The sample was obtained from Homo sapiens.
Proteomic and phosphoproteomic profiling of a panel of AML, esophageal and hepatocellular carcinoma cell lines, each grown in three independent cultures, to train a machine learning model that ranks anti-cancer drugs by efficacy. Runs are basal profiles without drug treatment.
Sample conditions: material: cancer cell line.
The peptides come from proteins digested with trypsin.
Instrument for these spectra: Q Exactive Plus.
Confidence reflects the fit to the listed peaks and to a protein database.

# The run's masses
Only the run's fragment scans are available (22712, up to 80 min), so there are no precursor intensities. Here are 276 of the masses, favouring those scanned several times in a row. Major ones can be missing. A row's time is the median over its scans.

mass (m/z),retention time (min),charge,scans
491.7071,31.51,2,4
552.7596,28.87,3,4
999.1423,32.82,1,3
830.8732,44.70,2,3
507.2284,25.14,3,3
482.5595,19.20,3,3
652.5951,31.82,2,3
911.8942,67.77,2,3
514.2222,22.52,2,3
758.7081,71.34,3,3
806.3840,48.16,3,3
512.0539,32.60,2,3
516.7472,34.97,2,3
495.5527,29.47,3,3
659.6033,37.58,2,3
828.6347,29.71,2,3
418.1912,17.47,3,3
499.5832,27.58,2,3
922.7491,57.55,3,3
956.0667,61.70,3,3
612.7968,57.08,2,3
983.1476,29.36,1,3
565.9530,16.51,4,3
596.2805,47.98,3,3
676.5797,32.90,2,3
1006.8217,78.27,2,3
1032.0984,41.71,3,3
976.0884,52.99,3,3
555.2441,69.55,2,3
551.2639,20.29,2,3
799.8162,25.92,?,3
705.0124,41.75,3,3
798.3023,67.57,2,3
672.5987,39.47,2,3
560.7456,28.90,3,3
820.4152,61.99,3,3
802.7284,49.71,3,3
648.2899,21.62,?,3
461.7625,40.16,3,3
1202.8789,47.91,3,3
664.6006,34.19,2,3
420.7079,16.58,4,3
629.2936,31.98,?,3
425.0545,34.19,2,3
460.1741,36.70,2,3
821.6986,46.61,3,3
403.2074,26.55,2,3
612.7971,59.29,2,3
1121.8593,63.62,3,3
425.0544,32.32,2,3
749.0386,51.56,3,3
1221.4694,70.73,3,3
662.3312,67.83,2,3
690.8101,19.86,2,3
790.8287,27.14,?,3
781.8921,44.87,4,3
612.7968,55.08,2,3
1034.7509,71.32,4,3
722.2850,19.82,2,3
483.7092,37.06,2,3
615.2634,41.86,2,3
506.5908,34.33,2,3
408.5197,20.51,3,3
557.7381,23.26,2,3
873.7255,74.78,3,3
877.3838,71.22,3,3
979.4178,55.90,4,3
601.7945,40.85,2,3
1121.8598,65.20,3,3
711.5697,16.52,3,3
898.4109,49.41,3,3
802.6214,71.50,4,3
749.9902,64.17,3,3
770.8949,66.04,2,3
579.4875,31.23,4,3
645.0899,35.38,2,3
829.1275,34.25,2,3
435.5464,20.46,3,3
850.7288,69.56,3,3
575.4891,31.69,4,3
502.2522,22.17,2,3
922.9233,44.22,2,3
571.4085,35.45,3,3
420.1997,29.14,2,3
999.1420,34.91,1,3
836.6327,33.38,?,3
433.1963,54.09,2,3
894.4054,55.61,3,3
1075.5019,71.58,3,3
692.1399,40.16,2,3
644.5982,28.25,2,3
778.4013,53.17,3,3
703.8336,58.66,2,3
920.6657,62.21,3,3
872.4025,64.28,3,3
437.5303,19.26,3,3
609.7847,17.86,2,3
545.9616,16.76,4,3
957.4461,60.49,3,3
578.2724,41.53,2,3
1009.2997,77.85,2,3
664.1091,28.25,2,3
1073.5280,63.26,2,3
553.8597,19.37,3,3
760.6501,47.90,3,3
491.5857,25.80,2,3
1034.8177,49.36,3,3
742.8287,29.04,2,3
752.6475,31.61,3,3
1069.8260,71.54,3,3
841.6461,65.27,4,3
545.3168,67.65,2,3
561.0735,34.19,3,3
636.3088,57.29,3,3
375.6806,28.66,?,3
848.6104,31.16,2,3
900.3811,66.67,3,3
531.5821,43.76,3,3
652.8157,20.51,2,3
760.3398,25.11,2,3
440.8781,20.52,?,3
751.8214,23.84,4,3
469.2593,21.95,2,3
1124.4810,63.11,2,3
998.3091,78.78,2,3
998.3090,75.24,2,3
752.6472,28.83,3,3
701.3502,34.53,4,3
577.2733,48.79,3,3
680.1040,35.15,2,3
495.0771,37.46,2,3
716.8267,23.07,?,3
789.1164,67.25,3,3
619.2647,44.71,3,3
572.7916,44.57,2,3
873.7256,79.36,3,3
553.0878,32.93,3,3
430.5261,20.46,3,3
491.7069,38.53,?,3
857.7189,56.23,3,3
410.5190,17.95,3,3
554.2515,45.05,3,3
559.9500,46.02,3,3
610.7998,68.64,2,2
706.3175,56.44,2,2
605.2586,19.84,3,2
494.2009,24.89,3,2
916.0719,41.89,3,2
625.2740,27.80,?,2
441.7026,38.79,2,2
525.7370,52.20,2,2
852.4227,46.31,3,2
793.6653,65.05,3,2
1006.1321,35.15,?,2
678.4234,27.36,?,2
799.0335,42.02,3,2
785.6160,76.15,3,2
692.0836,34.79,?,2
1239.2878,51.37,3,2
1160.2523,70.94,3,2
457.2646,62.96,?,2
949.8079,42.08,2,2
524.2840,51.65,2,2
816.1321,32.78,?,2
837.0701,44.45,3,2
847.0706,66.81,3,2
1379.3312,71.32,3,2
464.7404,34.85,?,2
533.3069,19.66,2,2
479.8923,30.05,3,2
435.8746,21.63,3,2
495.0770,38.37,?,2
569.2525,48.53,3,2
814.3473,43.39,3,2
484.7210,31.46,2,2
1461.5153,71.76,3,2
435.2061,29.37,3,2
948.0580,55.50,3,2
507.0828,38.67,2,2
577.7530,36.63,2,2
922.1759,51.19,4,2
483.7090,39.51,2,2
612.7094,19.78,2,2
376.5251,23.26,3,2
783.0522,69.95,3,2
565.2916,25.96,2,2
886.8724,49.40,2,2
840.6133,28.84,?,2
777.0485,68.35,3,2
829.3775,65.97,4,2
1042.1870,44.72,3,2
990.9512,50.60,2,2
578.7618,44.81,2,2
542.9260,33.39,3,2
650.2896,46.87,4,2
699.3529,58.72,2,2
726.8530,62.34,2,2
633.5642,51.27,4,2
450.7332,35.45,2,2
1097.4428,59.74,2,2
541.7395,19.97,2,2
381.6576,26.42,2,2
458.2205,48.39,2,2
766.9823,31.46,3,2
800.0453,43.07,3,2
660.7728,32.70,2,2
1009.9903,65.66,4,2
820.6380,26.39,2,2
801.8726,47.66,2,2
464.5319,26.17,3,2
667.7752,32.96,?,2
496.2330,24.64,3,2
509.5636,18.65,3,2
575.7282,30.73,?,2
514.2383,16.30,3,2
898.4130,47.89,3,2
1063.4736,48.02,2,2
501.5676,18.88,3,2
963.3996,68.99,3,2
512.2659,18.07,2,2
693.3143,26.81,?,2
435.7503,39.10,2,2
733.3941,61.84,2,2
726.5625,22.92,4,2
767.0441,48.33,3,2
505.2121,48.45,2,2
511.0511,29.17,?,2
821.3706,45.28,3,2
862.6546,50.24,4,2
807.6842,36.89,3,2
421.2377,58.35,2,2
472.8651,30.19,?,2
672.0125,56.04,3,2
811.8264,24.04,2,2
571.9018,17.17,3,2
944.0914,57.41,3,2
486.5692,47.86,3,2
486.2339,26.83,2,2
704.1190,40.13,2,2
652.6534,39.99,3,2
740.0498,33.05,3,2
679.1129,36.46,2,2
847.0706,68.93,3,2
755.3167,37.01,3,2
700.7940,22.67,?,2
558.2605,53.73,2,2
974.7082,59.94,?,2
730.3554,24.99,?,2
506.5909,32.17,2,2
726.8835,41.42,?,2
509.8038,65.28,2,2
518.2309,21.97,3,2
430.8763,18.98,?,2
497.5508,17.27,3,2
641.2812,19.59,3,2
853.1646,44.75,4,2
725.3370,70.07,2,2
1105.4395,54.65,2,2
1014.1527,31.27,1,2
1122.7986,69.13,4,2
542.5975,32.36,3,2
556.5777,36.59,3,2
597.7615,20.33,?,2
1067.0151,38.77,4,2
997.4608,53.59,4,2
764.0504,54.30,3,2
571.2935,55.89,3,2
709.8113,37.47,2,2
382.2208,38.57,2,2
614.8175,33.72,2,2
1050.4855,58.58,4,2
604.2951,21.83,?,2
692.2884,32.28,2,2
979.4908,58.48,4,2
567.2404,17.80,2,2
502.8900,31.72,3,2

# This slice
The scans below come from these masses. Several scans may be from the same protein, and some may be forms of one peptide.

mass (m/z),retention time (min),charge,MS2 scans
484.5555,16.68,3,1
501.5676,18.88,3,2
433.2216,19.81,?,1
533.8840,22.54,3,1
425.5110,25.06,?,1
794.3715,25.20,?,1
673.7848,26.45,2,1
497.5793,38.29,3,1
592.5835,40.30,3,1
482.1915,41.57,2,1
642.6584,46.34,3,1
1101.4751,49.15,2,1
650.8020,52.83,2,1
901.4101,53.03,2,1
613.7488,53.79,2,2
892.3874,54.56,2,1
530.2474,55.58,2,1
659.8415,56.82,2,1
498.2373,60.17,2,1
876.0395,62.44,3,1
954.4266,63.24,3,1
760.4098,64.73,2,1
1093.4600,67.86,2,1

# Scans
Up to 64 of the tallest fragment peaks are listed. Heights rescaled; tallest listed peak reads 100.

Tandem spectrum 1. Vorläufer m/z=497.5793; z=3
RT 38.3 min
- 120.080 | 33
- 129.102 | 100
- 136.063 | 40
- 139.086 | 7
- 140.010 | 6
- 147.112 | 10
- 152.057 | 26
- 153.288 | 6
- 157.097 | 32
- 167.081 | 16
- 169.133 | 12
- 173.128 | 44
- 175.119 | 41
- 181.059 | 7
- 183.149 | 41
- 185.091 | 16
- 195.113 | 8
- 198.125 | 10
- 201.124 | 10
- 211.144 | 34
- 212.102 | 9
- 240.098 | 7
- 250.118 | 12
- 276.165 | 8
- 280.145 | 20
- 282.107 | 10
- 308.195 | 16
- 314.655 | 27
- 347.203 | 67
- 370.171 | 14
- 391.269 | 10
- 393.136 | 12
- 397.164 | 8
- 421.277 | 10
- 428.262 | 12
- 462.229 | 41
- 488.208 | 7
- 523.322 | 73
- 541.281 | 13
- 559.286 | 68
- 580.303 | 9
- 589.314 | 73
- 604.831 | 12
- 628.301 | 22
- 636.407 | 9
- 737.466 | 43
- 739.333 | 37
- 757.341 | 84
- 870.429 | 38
Putative peptide: KSPPLLES(+79.97)PDATR
Estimated probability: 99%
Alternatives: none
Protein: Sorting nexin-17 (SNX17, Q15036)
Ions assigned:
757.341: y7-H3PO4
589.314: y11-H3PO4(2+)
523.322: b5
559.286: y5
347.203: y3
183.149: internal-PL-CO
462.229: y4
175.119: y1
870.429: y8-H3PO4
211.144: internal-PL
157.097: b3(2+)
314.655: y6-H3PO4(2+)
628.301: y6-H3PO4
280.145: y5(2+)
308.195: internal-PPL
185.091: internal-SP
167.081: internal-SP-H2O
421.277: internal-PPLL
198.125: b2-H2O
636.407: b6
276.165: y2
195.113: internal-PP

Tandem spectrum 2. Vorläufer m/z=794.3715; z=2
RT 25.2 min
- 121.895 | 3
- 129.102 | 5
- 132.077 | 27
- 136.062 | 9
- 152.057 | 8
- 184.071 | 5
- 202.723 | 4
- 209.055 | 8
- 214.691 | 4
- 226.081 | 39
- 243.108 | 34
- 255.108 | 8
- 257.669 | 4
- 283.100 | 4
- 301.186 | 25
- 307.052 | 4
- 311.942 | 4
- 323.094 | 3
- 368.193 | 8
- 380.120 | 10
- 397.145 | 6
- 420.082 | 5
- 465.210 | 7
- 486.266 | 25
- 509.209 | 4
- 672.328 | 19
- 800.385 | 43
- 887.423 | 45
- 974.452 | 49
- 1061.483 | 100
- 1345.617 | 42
Putative peptide: NQGGGLSSSGAGEGQGPK
Estimated probability: 90%
Alternatives: none
Protein: Bifunctional glutamate/proline--tRNA ligase (EPRS1, P07814)
Ions assigned:
1061.483: y12
974.452: y11
887.423: y10
800.385: y9
1345.617: y16
226.081: b2-NH3
243.108: b2
301.186: y3
486.266: y5
672.328: y7
397.145: b5-NH3
129.102: y1-H2O
283.100: b3-NH3

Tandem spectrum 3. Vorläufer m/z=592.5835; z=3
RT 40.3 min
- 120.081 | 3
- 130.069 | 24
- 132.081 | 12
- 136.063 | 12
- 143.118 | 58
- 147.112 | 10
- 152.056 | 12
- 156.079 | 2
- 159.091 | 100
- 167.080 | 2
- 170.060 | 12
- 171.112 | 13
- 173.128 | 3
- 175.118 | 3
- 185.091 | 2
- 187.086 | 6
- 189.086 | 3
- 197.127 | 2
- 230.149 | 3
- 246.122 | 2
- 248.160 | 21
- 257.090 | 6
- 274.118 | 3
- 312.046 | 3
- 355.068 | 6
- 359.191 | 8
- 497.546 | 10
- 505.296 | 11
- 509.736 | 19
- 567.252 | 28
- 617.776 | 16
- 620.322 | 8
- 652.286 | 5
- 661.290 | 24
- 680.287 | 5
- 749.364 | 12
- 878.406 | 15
Putative peptide: GLWSTDS(+79.97)AEEDKETK
Estimated probability: 95%
Alternatives: none
Protein: M-phase phosphoprotein 8 (MPHOSPH8, Q99549)
Ions assigned:
159.091: immonium W
143.118: a2
567.252: y10-H3PO4(2+)
661.290: y12-H3PO4(2+)
248.160: y2
509.736: y9-H3PO4(2+)
617.776: y11-H3PO4(2+)
878.406: y7
171.112: b2
749.364: y6
505.296: y4
147.112: y1
620.322: y5
359.191: y3-H2O
189.086: internal-ST
274.118: internal-WS
230.149: y2-H2O
246.122: internal-WS-CO

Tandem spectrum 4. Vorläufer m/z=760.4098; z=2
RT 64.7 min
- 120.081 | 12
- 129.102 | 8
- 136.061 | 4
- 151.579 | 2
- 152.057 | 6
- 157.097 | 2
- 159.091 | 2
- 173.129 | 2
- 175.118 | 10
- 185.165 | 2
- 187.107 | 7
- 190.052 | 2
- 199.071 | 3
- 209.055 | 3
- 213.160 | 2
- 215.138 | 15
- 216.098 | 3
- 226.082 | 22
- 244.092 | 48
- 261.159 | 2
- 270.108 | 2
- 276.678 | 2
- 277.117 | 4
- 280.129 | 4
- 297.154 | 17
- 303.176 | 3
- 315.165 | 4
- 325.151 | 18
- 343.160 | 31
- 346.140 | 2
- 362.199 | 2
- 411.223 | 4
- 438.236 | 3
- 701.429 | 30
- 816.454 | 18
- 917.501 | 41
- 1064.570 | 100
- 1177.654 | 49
Putative peptide: ENVIFTDVNSILR
Estimated probability: 99%
Alternatives: none
Protein: Bifunctional glutamate/proline--tRNA ligase (EPRS1, P07814)
Ions assigned:
1064.570: y9
1177.654: y10
244.092: b2
917.501: y8
343.160: b3
701.429: y6
226.082: b2-H2O
325.151: b3-H2O
816.454: y7
120.081: immonium F
175.118: y1
315.165: a3
438.236: b4-H2O
216.098: a2
261.159: internal-IF
213.160: internal-VI
185.165: internal-VI-CO

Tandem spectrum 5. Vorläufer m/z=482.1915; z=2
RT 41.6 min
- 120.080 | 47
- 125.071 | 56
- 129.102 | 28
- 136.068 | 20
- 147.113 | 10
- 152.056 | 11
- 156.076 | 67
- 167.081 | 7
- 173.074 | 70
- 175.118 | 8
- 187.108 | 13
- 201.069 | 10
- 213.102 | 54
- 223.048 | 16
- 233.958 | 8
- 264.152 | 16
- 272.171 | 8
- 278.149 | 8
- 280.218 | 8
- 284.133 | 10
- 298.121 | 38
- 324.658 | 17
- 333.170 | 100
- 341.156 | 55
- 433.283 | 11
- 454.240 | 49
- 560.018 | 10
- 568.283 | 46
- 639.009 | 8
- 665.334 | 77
Putative peptide: S(+79.97)MPNLGAGH
Estimated probability: 99%
Alternatives: none
Protein: Adhesion G protein-coupled receptor L2 (ADGRL2, O95490)
Ions assigned:
333.170: y7(2+)
665.334: y7
156.076: y1
341.156: y4
454.240: y5
568.283: y6
298.121: b3-H3PO4
324.658: y7-NH3(2+)
201.069: b2-H3PO4
284.133: y3

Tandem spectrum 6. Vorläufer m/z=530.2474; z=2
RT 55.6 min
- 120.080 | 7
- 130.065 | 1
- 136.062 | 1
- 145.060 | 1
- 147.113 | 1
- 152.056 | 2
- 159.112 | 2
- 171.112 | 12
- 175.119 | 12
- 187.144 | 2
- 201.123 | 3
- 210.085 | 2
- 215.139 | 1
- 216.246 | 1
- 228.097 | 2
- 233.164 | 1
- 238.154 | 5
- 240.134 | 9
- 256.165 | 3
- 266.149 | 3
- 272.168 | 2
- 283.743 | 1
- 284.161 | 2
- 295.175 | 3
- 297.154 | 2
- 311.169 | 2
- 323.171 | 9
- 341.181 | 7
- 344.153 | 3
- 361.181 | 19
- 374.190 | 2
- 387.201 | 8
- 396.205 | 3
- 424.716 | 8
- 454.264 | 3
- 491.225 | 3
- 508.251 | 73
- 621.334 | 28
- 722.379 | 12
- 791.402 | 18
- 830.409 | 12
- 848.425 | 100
Putative peptide: IGS(+79.97)TIFGER
Estimated probability: 99%
Alternatives: none
Protein: Pyridoxal phosphate homeostasis protein (PLPBP, O94903)
Ions assigned:
848.425: y8-H3PO4
508.251: y4
621.334: y5
361.181: y3
791.402: y7-H3PO4
175.119: y1
171.112: b2
722.379: y6
240.134: b3-H3PO4
424.716: y8-H3PO4(2+)
120.080: immonium F
341.181: b4-H3PO4
491.225: y4-NH3
454.264: b5-H3PO4
396.205: y7-H3PO4(2+)
344.153: y3-NH3
187.144: internal-TI-CO
311.169: y5(2+)
215.139: internal-TI

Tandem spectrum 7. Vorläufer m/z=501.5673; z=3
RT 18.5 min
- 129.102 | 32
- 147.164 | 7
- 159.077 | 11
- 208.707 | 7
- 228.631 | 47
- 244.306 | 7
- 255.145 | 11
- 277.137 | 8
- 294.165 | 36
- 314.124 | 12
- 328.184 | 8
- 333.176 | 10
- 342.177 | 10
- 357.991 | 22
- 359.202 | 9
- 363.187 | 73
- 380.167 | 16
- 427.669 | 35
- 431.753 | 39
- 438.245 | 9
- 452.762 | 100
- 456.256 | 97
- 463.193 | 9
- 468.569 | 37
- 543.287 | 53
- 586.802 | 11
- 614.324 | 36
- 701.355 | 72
Putative peptide: RHS(+79.97)PSRSASPSPR as its M+1 isotope
Estimated probability: 85%
Alternatives: none
Protein: Serine/arginine repetitive matrix protein 1 (SRRM1, Q8IYB3)
Ions assigned:
456.256: y4
363.187: b3-H3PO4
701.355: y7
543.287: y5
228.631: y4(2+)
614.324: y6
294.165: b2
314.124: b5-H2O(2+)
255.145: y2-NH3
159.077: internal-SA
342.177: y3-NH3
438.245: y4-H2O
359.202: y3
277.137: b2-NH3

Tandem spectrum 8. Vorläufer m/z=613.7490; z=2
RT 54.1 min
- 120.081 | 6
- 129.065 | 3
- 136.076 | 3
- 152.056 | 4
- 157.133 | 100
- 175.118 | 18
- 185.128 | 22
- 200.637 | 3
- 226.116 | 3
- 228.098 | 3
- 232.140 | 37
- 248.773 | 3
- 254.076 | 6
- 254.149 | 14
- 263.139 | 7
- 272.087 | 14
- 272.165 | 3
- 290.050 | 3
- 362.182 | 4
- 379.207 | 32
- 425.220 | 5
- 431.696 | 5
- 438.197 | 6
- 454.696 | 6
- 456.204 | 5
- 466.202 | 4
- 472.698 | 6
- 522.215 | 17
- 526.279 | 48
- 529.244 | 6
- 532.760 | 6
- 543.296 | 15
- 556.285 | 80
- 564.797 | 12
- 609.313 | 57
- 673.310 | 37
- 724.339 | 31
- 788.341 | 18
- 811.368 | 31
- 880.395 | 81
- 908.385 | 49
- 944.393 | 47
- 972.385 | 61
Putative peptide: AIS(+79.97)SDM(+15.99)FFGR
Estimated probability: 55%
Alternatives: AISS(+79.97)DM(+15.99)FFGR (prob. 45%)
The peaks do not settle the modification site.
Protein: ADP-ribosylation factor GTPase-activating protein 2 (ARFGAP2, Q8N6H7)
Ions assigned for the first candidate:
157.133: a2
609.313: y5-CH4SO
526.279: y4
944.393: y8-H3PO4
673.310: y5
232.140: y2
379.207: y3
724.339: y6-CH4SO
811.368: y7-CH4SO
185.128: b2
788.341: y6
175.118: y1
254.149: b3-H3PO4
120.081: immonium F
472.698: y8-H3PO4(2+)
529.244: y9-H3PO4(2+)
438.197: y7(2+)
456.204: b5-H3PO4
362.182: y3-NH3

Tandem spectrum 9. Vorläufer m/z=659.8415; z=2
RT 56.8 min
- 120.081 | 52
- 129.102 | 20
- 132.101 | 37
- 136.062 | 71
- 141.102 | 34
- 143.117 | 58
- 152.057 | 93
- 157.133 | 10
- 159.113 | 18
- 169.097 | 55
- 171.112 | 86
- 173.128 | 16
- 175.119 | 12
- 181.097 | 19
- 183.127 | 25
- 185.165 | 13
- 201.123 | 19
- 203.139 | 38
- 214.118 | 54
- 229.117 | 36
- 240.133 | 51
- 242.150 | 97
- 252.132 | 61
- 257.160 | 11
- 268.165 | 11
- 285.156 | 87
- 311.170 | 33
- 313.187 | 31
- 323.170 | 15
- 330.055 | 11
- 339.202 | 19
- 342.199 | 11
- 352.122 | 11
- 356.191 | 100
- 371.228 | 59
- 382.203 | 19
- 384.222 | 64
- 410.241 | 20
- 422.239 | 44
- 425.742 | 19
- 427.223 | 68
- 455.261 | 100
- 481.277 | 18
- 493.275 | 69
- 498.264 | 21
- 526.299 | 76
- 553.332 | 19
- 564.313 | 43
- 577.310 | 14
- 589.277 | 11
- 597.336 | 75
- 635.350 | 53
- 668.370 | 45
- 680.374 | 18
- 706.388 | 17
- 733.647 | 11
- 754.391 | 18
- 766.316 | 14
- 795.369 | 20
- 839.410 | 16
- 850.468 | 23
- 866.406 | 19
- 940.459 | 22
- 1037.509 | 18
Putative peptide: AVAAAAAAAVT(+79.97)PAAI
Estimated probability: 99%
Alternatives: none
Protein: Serine/arginine repetitive matrix protein 1 (SRRM1, Q8IYB3)
Ions assigned:
455.261: b6
242.150: b3
285.156: internal-AAAA
171.112: b2
526.299: b7
597.336: b8
384.222: b5
371.228: y4
143.117: a2
214.118: internal-AAA
240.133: internal-PAA
668.370: b9
203.139: y2
132.101: y1
313.187: b4
850.468: b11-H3PO4
553.332: y6-H3PO4

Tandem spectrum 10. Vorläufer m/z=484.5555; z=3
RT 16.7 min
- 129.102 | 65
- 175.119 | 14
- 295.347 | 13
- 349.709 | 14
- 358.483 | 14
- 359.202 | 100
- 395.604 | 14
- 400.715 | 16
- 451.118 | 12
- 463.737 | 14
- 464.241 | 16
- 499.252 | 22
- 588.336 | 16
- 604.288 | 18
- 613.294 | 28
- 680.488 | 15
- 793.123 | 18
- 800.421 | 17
Putative peptide: KPSDGS(+79.97)PDTKPSR
Estimated probability: 95%
Alternatives: none
Protein: Proline-rich protein PRCC (PRCC, Q92733)
Ions assigned:
359.202: y3
613.294: y12-H3PO4(2+)
800.421: y7
464.241: y9-H3PO4(2+) 13C
400.715: y7(2+)
588.336: y5
175.119: y1
463.737: y9-H3PO4(2+)

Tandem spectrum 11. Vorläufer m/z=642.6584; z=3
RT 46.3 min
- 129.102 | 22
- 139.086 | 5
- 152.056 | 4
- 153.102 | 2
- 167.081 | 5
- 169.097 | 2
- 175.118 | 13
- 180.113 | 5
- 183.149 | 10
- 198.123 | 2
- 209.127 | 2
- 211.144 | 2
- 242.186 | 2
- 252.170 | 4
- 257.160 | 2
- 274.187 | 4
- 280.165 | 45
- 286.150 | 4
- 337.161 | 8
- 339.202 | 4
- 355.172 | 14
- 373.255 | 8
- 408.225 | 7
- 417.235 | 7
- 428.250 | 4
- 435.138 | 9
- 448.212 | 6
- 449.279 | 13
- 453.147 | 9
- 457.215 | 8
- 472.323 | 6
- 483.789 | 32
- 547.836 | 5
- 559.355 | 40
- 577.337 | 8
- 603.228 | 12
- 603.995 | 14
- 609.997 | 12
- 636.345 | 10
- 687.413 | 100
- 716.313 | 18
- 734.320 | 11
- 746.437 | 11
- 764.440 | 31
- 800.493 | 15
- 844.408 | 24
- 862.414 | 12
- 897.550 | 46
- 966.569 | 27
Putative peptide: ERS(+79.97)PALKS(+79.97)PLQSVVVR
Estimated probability: 99%
Alternatives: none
Protein: Thyroid hormone receptor-associated protein 3 (THRAP3, Q9Y2W1)
Ions assigned:
687.413: y6
897.550: y8
559.355: y5
483.789: y9-H3PO4(2+)
764.440: b7-H3PO4
966.569: y9-H3PO4
844.408: b7-H2O
716.313: b6-H2O
800.493: y7
355.172: b3-H3PO4
175.118: y1
449.279: y8(2+)
603.228: b5-H2O
609.997: parent-H3PO4(3+)
862.414: b7
734.320: b6
183.149: internal-PL-CO
636.345: b6-H3PO4
435.138: b3-H2O
453.147: b3
373.255: y3
472.323: y4
547.836: y10-H3PO4(2+)
428.250: internal-LQSV
286.150: b2
274.187: y2
339.202: internal-PLQ
211.144: internal-PL
242.186: internal-LK
169.097: internal-PA
257.160: y2-NH3

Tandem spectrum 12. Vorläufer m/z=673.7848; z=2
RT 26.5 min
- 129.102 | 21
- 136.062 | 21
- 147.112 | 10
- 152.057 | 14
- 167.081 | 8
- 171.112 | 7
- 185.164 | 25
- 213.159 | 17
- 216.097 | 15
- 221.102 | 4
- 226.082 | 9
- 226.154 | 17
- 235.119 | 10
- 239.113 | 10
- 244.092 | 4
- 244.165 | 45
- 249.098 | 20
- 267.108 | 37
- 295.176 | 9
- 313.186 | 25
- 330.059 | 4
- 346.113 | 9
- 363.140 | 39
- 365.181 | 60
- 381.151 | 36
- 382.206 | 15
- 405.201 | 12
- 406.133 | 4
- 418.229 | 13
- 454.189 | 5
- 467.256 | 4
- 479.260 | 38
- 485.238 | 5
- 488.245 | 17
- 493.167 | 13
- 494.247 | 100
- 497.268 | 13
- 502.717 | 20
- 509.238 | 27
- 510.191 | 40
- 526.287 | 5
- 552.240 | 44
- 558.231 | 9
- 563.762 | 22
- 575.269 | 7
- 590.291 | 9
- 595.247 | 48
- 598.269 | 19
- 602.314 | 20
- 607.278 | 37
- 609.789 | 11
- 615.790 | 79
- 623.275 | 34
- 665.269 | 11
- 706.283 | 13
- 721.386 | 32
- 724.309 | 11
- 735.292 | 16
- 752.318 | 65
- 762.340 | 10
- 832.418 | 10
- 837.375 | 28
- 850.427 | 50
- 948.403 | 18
Putative peptide: NEHELEPSS(+79.97)PK
Estimated probability: 95%
Alternatives: none
Protein: PHD finger protein 6 (PHF6, Q8IWS0)
Ions assigned:
752.318: b6
595.247: y5
244.165: y2
552.240: y9(2+)
510.191: b4
363.140: b3-H2O
381.151: b3
623.275: b5
837.375: y7
313.186: y3-H3PO4
129.102: y1-H2O
948.403: y8-H2O
226.154: y2-H2O
735.292: b6-NH3
216.097: a2
493.167: b4-NH3
497.268: y5-H3PO4
706.283: y6-H2O
665.269: parent-NH3(2+)
147.112: y1
226.082: b2-H2O
244.092: b2

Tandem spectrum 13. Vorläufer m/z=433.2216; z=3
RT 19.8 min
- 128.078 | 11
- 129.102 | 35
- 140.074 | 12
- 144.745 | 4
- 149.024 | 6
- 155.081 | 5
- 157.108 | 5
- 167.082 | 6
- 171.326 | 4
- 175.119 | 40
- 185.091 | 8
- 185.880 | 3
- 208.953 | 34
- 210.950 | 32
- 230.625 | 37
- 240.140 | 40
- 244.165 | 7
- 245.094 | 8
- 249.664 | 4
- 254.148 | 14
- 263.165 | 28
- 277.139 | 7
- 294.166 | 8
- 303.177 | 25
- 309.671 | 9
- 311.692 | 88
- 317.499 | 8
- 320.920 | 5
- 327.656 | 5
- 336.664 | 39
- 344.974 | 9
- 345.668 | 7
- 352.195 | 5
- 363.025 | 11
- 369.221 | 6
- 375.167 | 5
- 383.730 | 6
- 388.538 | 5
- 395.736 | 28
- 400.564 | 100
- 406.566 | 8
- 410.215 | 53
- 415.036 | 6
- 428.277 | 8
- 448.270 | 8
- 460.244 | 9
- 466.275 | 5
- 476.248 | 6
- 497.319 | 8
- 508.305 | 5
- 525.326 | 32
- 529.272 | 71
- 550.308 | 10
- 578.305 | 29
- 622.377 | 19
Putative peptide: RSPS(+79.97)PAPPPRR
Estimated probability: 80%
Alternatives: RS(+79.97)PSPAPPPRR (prob. 20%)
The peaks do not settle the modification site.
Protein: Serine/arginine repetitive matrix protein 1 (SRRM1, Q8IYB3)
Ions assigned for the first candidate:
400.564: parent-H3PO4(3+)
311.692: y5(2+)
410.215: b4-H3PO4
175.119: y1
525.326: y4
578.305: b6-H3PO4
263.165: y4(2+)
395.736: y7(2+)
303.177: y5-NH3(2+)
622.377: y5
428.277: y3
185.091: internal-SP
167.082: internal-SP-H2O
157.108: y1-H2O
508.305: y4-NH3

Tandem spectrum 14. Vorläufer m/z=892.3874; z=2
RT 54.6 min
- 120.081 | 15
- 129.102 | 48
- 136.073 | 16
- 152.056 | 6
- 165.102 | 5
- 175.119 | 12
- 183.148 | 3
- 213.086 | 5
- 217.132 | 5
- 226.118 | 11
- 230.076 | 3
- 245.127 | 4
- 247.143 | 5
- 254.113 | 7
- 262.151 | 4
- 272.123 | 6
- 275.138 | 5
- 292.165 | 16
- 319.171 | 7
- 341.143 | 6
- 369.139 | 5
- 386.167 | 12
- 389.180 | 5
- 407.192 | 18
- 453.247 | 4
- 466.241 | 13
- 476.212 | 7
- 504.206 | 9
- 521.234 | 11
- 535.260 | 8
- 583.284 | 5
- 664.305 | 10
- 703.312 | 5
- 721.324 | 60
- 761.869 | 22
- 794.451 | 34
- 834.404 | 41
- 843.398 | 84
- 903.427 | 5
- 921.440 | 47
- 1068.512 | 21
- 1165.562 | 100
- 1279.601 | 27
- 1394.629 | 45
Putative peptide: YKDNPFSLGES(+79.97)FGSR
Estimated probability: 99%
Alternatives: none
Protein: ADP-ribosylation factor GTPase-activating protein 2 (ARFGAP2, Q8N6H7)
Ions assigned:
1165.562: y11-H3PO4
843.398: parent-H3PO4(2+)
721.324: y7-H3PO4
921.440: y9-H3PO4
1394.629: y13-H3PO4
834.404: y8-H3PO4
1279.601: y12-H3PO4
761.869: y14-H3PO4(2+)
1068.512: y10-H3PO4
407.192: b3
136.073: immonium Y
292.165: b2
120.081: immonium F
466.241: y4
175.119: y1
521.234: b4
664.305: y6-H3PO4
504.206: b4-NH3
535.260: y5-H3PO4
319.171: y3
389.180: b3-H2O
275.138: b2-NH3
583.284: y11-H3PO4(2+)
245.127: y2-NH3
262.151: y2
230.076: internal-DN

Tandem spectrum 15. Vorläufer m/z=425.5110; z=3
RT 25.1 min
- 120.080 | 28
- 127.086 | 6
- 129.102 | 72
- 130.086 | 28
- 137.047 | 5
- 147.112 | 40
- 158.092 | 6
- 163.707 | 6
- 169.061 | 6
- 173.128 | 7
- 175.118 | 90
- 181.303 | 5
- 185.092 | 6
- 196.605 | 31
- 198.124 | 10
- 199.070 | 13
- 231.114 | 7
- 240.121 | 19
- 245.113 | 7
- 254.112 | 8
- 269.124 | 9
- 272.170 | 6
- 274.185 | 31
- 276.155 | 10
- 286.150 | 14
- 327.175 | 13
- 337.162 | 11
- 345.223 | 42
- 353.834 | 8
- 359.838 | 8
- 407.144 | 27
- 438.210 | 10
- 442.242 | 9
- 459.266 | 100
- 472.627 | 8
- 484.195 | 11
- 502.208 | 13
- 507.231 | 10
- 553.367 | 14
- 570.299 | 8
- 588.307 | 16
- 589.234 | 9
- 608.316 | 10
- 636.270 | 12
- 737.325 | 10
Putative peptide: ERSM(+15.99)S(+79.97)ENAVR
Estimated probability: 60%
Alternatives: ERS(+79.97)M(+15.99)SENAVR (prob. 40%)
The peaks do not settle the modification site.
Protein: Mitochondrial fission factor (MFF, Q9GZY8)
Ions assigned for the first candidate:
459.266: y4
175.118: y1
345.223: y3
274.185: y2
588.307: y5
286.150: b2
502.208: b4-H2O
442.242: y4-NH3
589.234: b5-H3PO4
269.124: b2-NH3
570.299: y5-H2O
158.092: y1-NH3

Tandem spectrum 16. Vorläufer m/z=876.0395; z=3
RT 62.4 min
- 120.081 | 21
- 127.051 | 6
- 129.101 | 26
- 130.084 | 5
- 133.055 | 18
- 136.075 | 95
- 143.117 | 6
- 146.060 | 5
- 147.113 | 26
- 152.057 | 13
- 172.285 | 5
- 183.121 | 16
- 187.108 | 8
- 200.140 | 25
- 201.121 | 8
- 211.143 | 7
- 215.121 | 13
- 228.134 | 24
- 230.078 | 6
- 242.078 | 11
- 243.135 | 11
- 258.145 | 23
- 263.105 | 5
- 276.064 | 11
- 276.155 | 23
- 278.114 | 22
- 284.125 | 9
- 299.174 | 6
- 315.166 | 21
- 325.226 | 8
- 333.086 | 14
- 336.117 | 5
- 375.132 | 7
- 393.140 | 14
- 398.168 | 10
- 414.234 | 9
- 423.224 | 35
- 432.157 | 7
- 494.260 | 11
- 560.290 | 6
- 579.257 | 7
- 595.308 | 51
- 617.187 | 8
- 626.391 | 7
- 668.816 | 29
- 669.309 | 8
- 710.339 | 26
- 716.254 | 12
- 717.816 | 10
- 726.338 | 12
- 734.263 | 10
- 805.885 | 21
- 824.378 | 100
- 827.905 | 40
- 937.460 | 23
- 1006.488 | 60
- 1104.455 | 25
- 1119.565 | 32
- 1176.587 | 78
Putative peptide: GDYNDSVQVVDC(+57.02)GLS(+79.97)LNDTAFEK
Estimated probability: 99%
Alternatives: none
Protein: Adhesion G protein-coupled receptor L2 (ADGRL2, O95490)
Ions assigned:
824.378: y7
136.075: immonium Y
1176.587: y11-H3PO4
1006.488: y9-H3PO4
595.308: y5
423.224: y3
1119.565: y10-H3PO4
668.816: y12-H3PO4(2+)
129.101: y1-H2O
710.339: y6
147.113: y1
200.140: internal-VQ-CO
1104.455: y9
228.134: internal-VQ
937.460: y8
258.145: y2-H2O
276.155: y2
278.114: internal-YN
120.081: immonium F
315.166: internal-SVQ
333.086: internal-DC(+57.02)G
393.140: internal-DYN
276.064: internal-DC(+57.02)
494.260: y4
734.263: b7-NH3
414.234: internal-SVQV
187.108: internal-SV
375.132: internal-VDC(+57.02)
432.157: internal-VDC(+57.02)G
560.290: y10-H3PO4(2+)
230.078: internal-ND
336.117: b3
130.084: y1-NH3

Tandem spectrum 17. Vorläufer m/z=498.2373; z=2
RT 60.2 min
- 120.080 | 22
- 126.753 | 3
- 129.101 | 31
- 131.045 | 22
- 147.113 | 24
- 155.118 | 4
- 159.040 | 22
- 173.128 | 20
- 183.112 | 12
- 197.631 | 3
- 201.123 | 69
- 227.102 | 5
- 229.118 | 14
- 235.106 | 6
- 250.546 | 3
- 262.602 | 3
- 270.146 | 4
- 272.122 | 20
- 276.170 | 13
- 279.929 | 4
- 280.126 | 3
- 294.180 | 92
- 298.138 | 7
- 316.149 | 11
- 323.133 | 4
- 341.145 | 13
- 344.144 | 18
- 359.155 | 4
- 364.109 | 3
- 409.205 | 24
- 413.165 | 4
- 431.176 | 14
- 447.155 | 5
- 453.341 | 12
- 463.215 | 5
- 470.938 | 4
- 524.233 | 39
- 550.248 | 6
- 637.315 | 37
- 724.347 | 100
Putative peptide: (+43.01)-DLSLDDFK
Estimated probability: 90%
Alternatives: none
Protein: Thioredoxin-dependent peroxide reductase, mitochondrial (PRDX3, P30048)
Ions assigned:
724.347: y6
294.180: y2
201.123: internal-LS
524.233: y4
637.315: y5
129.101: y1-H2O
409.205: y3
147.113: y1
131.045: a1
159.040: b1
120.080: immonium F
173.128: internal-LS-CO
272.122: b2
344.144: internal-LDD
229.118: internal-LD
431.176: internal-SLDD
341.145: b3-H2O
276.170: y2-H2O
183.112: internal-LS-H2O
316.149: internal-SLD
298.138: internal-SLD-H2O
359.155: b3

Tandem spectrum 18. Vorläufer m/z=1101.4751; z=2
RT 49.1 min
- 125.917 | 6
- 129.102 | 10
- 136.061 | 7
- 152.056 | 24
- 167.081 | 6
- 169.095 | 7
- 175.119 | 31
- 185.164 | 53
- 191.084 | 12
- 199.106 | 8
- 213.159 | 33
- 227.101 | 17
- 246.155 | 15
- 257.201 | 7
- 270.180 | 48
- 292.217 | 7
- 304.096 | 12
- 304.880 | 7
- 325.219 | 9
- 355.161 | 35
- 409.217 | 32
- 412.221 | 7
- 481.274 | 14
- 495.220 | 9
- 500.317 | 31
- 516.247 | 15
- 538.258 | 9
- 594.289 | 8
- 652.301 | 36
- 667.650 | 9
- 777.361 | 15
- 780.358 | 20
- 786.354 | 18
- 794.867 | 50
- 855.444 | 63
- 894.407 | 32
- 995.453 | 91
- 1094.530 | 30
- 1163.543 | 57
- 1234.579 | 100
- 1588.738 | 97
Putative peptide: LVGMDPEQAS(+79.97)VTNQNEYAR
Estimated probability: 99%
Alternatives: none
Protein: Palmitoyltransferase ZDHHC20 (ZDHHC20, Q5W0Z9)
Ions assigned:
1234.579: y11-H3PO4
1588.738: y14-H3PO4
995.453: y8
1163.543: y10-H3PO4
185.164: a2
794.867: y14-H3PO4(2+)
270.180: b3
652.301: y5
355.161: internal-PEQ
213.159: b2
894.407: y7
409.217: y3
175.119: y1
1094.530: y9
780.358: y6
227.101: internal-PE
516.247: b5
246.155: y2
304.096: internal-GMD
538.258: y4
199.106: internal-PE-CO

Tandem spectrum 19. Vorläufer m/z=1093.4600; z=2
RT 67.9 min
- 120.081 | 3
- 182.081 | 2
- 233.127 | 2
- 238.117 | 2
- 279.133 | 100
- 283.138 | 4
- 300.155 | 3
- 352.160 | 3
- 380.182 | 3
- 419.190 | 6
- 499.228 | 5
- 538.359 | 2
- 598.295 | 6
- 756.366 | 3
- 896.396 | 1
Putative peptide: LADFGSASM(+15.99)AS(+79.97)PANSFVGTPY
Estimated probability: 65%
Alternatives: LADFGSASM(+15.99)ASPANS(+79.97)FVGTPY (prob. 15%)
The peaks do not settle the modification site.
Protein: Serine/threonine-protein kinase TAO1 (TAOK1, Q7L7X3) (or a close relative), if the peptide is right
Ions assigned for the first candidate:
279.133: y2
419.190: y4-H2O
283.138: internal-PAN
300.155: b3
120.081: immonium F
380.182: y3
182.081: y1
896.396: b9

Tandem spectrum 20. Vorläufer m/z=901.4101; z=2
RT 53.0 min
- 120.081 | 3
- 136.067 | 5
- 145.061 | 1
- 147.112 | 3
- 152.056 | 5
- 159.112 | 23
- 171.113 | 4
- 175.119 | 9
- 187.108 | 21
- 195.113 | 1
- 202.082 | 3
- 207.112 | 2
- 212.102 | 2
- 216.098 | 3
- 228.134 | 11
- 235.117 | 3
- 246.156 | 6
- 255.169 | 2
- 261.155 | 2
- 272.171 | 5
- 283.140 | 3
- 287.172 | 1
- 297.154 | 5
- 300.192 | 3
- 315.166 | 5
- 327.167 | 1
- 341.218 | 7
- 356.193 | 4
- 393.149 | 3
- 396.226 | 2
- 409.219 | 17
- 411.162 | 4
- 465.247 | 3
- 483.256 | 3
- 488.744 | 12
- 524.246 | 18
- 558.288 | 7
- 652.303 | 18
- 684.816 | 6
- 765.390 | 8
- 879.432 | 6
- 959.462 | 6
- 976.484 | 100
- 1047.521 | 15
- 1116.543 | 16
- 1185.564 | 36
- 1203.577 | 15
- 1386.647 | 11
Putative peptide: SVLGGSSS(+79.97)APNLQDYAR
Estimated probability: 90%
Alternatives: SVLGGSS(+79.97)SAPNLQDYAR (prob. 5%)
The peaks do not settle the modification site.
Protein: Inositol hexakisphosphate and diphosphoinositol-pentakisphosphate kinase 2 (PPIP5K2, O43314)
Ions assigned for the first candidate:
976.484: y8
159.112: a2
187.108: b2
524.246: y4
652.303: y5
409.219: y3
1116.543: y10-H3PO4
1203.577: y11-H3PO4
1047.521: y9
488.744: y8(2+)
228.134: internal-NL
175.119: y1
765.390: y6
959.462: y8-NH3
246.156: y2
879.432: y7
315.166: internal-LGGS
171.113: internal-LG
356.193: internal-NLQ
483.256: b6-H2O
300.192: b3
202.082: internal-GGS
283.140: internal-APN
212.102: internal-PN
396.226: b5-H2O
145.061: internal-GS

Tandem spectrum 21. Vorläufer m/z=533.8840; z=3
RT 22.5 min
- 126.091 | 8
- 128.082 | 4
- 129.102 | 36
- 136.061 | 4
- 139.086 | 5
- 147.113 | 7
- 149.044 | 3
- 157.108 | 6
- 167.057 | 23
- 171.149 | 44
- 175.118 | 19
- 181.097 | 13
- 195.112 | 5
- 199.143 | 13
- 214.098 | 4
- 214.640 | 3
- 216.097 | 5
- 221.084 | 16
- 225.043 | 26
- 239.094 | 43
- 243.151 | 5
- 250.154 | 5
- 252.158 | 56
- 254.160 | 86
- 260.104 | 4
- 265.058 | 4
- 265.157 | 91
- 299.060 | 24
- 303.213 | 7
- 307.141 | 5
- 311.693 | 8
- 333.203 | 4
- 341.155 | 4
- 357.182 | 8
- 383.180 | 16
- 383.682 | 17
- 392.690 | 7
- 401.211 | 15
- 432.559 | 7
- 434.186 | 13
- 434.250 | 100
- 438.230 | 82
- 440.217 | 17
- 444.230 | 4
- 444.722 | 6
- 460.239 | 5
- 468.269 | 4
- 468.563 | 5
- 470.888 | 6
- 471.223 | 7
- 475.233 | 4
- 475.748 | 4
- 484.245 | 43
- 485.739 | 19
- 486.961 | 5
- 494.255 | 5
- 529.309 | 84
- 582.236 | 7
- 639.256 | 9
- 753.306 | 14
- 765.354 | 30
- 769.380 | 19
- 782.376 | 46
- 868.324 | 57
Putative peptide: RPPT(+79.97)PC(+57.02)S(+79.97)DPERK
Estimated probability: 99%
Alternatives: none
Protein: HIRA-interacting protein 3 (HIRIP3, Q9BW71)
Ions assigned:
434.250: b4-H3PO4
265.157: y4(2+)
254.160: b2
529.309: y4
129.102: y1-H2O
357.182: y6-H3PO4(2+)
303.213: y2
147.113: y1
333.203: b3-H2O

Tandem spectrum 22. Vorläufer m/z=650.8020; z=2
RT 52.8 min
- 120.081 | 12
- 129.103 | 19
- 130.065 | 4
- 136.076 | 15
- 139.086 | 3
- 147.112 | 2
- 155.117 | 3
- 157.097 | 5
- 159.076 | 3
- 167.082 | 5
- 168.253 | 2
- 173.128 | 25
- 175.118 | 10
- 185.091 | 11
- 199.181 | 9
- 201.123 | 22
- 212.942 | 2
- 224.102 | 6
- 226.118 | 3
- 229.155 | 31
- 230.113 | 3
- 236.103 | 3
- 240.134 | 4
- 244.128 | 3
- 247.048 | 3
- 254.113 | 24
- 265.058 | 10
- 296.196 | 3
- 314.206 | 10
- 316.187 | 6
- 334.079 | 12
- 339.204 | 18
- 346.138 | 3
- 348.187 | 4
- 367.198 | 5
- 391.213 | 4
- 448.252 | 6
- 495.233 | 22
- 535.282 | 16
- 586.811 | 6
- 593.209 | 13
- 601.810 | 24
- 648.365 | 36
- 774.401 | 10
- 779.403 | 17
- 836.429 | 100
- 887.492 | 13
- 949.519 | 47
Putative peptide: S(+79.97)PSLGMLSTATR
Estimated probability: 95%
Alternatives: none
Protein: Genetic suppressor element 1 (GSE1, Q14687)
Ions assigned:
836.429: y8
949.519: y9
648.365: y6
173.128: internal-SL-CO
254.113: b3-H3PO4
601.810: parent-H3PO4(2+)
201.123: internal-SL
779.403: y7
535.282: y5
334.079: b3-H2O
185.091: internal-PS
265.058: b2
175.118: y1
448.252: y4
157.097: internal-PS-CO
167.082: b2-H3PO4
367.198: b4-H3PO4
247.048: b2-H2O

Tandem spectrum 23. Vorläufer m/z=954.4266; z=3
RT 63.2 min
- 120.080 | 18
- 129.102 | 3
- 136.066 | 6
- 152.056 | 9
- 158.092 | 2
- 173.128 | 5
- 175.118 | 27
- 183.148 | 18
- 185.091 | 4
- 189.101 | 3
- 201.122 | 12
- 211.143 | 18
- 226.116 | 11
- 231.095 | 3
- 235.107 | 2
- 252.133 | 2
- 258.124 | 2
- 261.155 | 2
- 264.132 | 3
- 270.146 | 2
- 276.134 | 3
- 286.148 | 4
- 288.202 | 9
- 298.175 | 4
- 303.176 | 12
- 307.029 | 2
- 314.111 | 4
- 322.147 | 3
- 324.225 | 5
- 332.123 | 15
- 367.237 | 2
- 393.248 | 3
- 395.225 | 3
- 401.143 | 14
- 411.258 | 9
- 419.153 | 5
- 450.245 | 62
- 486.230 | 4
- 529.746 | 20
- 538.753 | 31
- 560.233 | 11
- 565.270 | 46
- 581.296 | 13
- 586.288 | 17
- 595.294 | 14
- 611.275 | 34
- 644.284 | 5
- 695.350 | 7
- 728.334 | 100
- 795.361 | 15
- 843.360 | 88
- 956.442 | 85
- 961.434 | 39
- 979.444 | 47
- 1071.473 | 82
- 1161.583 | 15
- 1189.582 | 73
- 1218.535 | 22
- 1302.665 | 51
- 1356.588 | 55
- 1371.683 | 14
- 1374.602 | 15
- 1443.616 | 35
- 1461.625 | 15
Putative peptide: GSVTEHPSPSPLLSSS(+79.97)FDLDYDFQR
Estimated probability: 85%
Alternatives: GSVTEHPSPSPLLSS(+79.97)SFDLDYDFQR (prob. 10%)
The peaks do not settle the modification site.
Protein: Heterogeneous nuclear ribonucleoproteins C1/C2 (HNRNPC, P07910)
Ions assigned for the first candidate:
728.334: y5
843.360: y6
956.442: y7
1071.473: y8
1189.582: b12
450.245: y3
1302.665: b13
979.444: b10
565.270: y4
961.434: b10-H2O
611.275: b6
538.753: b11(2+)
175.118: y1
1218.535: y9
529.746: b11-H2O(2+)
120.080: immonium F
211.143: internal-PL
183.148: internal-PL-CO
586.288: b12-H2O(2+)
1461.625: y12-H3PO4
795.361: b8
1161.583: a12
1374.602: y11-H3PO4
595.294: b12(2+)
1371.683: b14-H2O
201.122: internal-VT
303.176: y2
226.116: b3-H2O
411.258: internal-SPLL
695.350: b14(2+)
644.284: y10-H3PO4(2+)
324.225: internal-PLL
173.128: internal-VT-CO
298.175: internal-SPL
286.148: y2-NH3
185.091: internal-PS
395.225: internal-PSPL
322.147: internal-HPS
231.095: internal-TE
276.134: internal-FQ
158.092: y1-NH3

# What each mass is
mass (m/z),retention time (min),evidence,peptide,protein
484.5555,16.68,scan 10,KPSDGS(+79.97)PDTKPSR,PRCC
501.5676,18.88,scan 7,RHS(+79.97)PSRSASPSPR as its M+1 isotope,SRRM1
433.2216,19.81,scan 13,RSPS(+79.97)PAPPPRR (site uncertain),SRRM1
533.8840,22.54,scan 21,RPPT(+79.97)PC(+57.02)S(+79.97)DPERK,HIRIP3
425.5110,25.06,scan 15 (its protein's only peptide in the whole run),ERSM(+15.99)S(+79.97)ENAVR (site uncertain),MFF (rests on one peptide)
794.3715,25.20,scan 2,NQGGGLSSSGAGEGQGPK,EPRS1
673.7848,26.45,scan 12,NEHELEPSS(+79.97)PK,PHF6
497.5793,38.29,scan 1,KSPPLLES(+79.97)PDATR,SNX17
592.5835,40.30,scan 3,GLWSTDS(+79.97)AEEDKETK,MPHOSPH8
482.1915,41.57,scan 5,S(+79.97)MPNLGAGH,ADGRL2
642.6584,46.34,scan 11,ERS(+79.97)PALKS(+79.97)PLQSVVVR,THRAP3
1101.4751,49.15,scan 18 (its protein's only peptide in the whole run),LVGMDPEQAS(+79.97)VTNQNEYAR,ZDHHC20 (rests on one peptide)
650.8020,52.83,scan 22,S(+79.97)PSLGMLSTATR,GSE1
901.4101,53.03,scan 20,SVLGGSSS(+79.97)APNLQDYAR (site uncertain),PPIP5K2
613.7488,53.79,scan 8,AIS(+79.97)SDM(+15.99)FFGR (site uncertain),ARFGAP2
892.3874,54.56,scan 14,YKDNPFSLGES(+79.97)FGSR,ARFGAP2
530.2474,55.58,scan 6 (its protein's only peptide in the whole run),IGS(+79.97)TIFGER,PLPBP (rests on one peptide)
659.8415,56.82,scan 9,AVAAAAAAAVT(+79.97)PAAI,SRRM1
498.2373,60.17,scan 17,(+43.01)-DLSLDDFK,PRDX3
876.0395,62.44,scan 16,GDYNDSVQVVDC(+57.02)GLS(+79.97)LNDTAFEK,ADGRL2
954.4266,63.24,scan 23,GSVTEHPSPSPLLSSS(+79.97)FDLDYDFQR (site uncertain),HNRNPC
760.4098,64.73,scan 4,ENVIFTDVNSILR,EPRS1
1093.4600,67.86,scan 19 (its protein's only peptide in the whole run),LADFGSASM(+15.99)AS(+79.97)PANSFVGTPY (uncertain),"TAOK1 (or a close relative), if the peptide is right (rests on one peptide)"

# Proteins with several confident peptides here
- Scans 2 and 4: 2 peptides of Bifunctional glutamate/proline--tRNA ligase (EPRS1, P07814). These scans cover residues 44-56 and 992-1009 of its 1512 residues.
- Scans 5 and 16: 2 peptides of Adhesion G protein-coupled receptor L2 (ADGRL2, O95490). These scans cover residues 1239-1261 and 1409-1417 of its 1459 residues.
- Scans 7, 9 and 13: 3 peptides of Serine/arginine repetitive matrix protein 1 (SRRM1, Q8IYB3). These scans cover residues 522-534, 559-569 and 836-850 of its 904 residues.
- Scans 8 and 14: 2 peptides of ADP-ribosylation factor GTPase-activating protein 2 (ARFGAP2, Q8N6H7). These scans cover residues 358-372 and 430-439 of its 521 residues.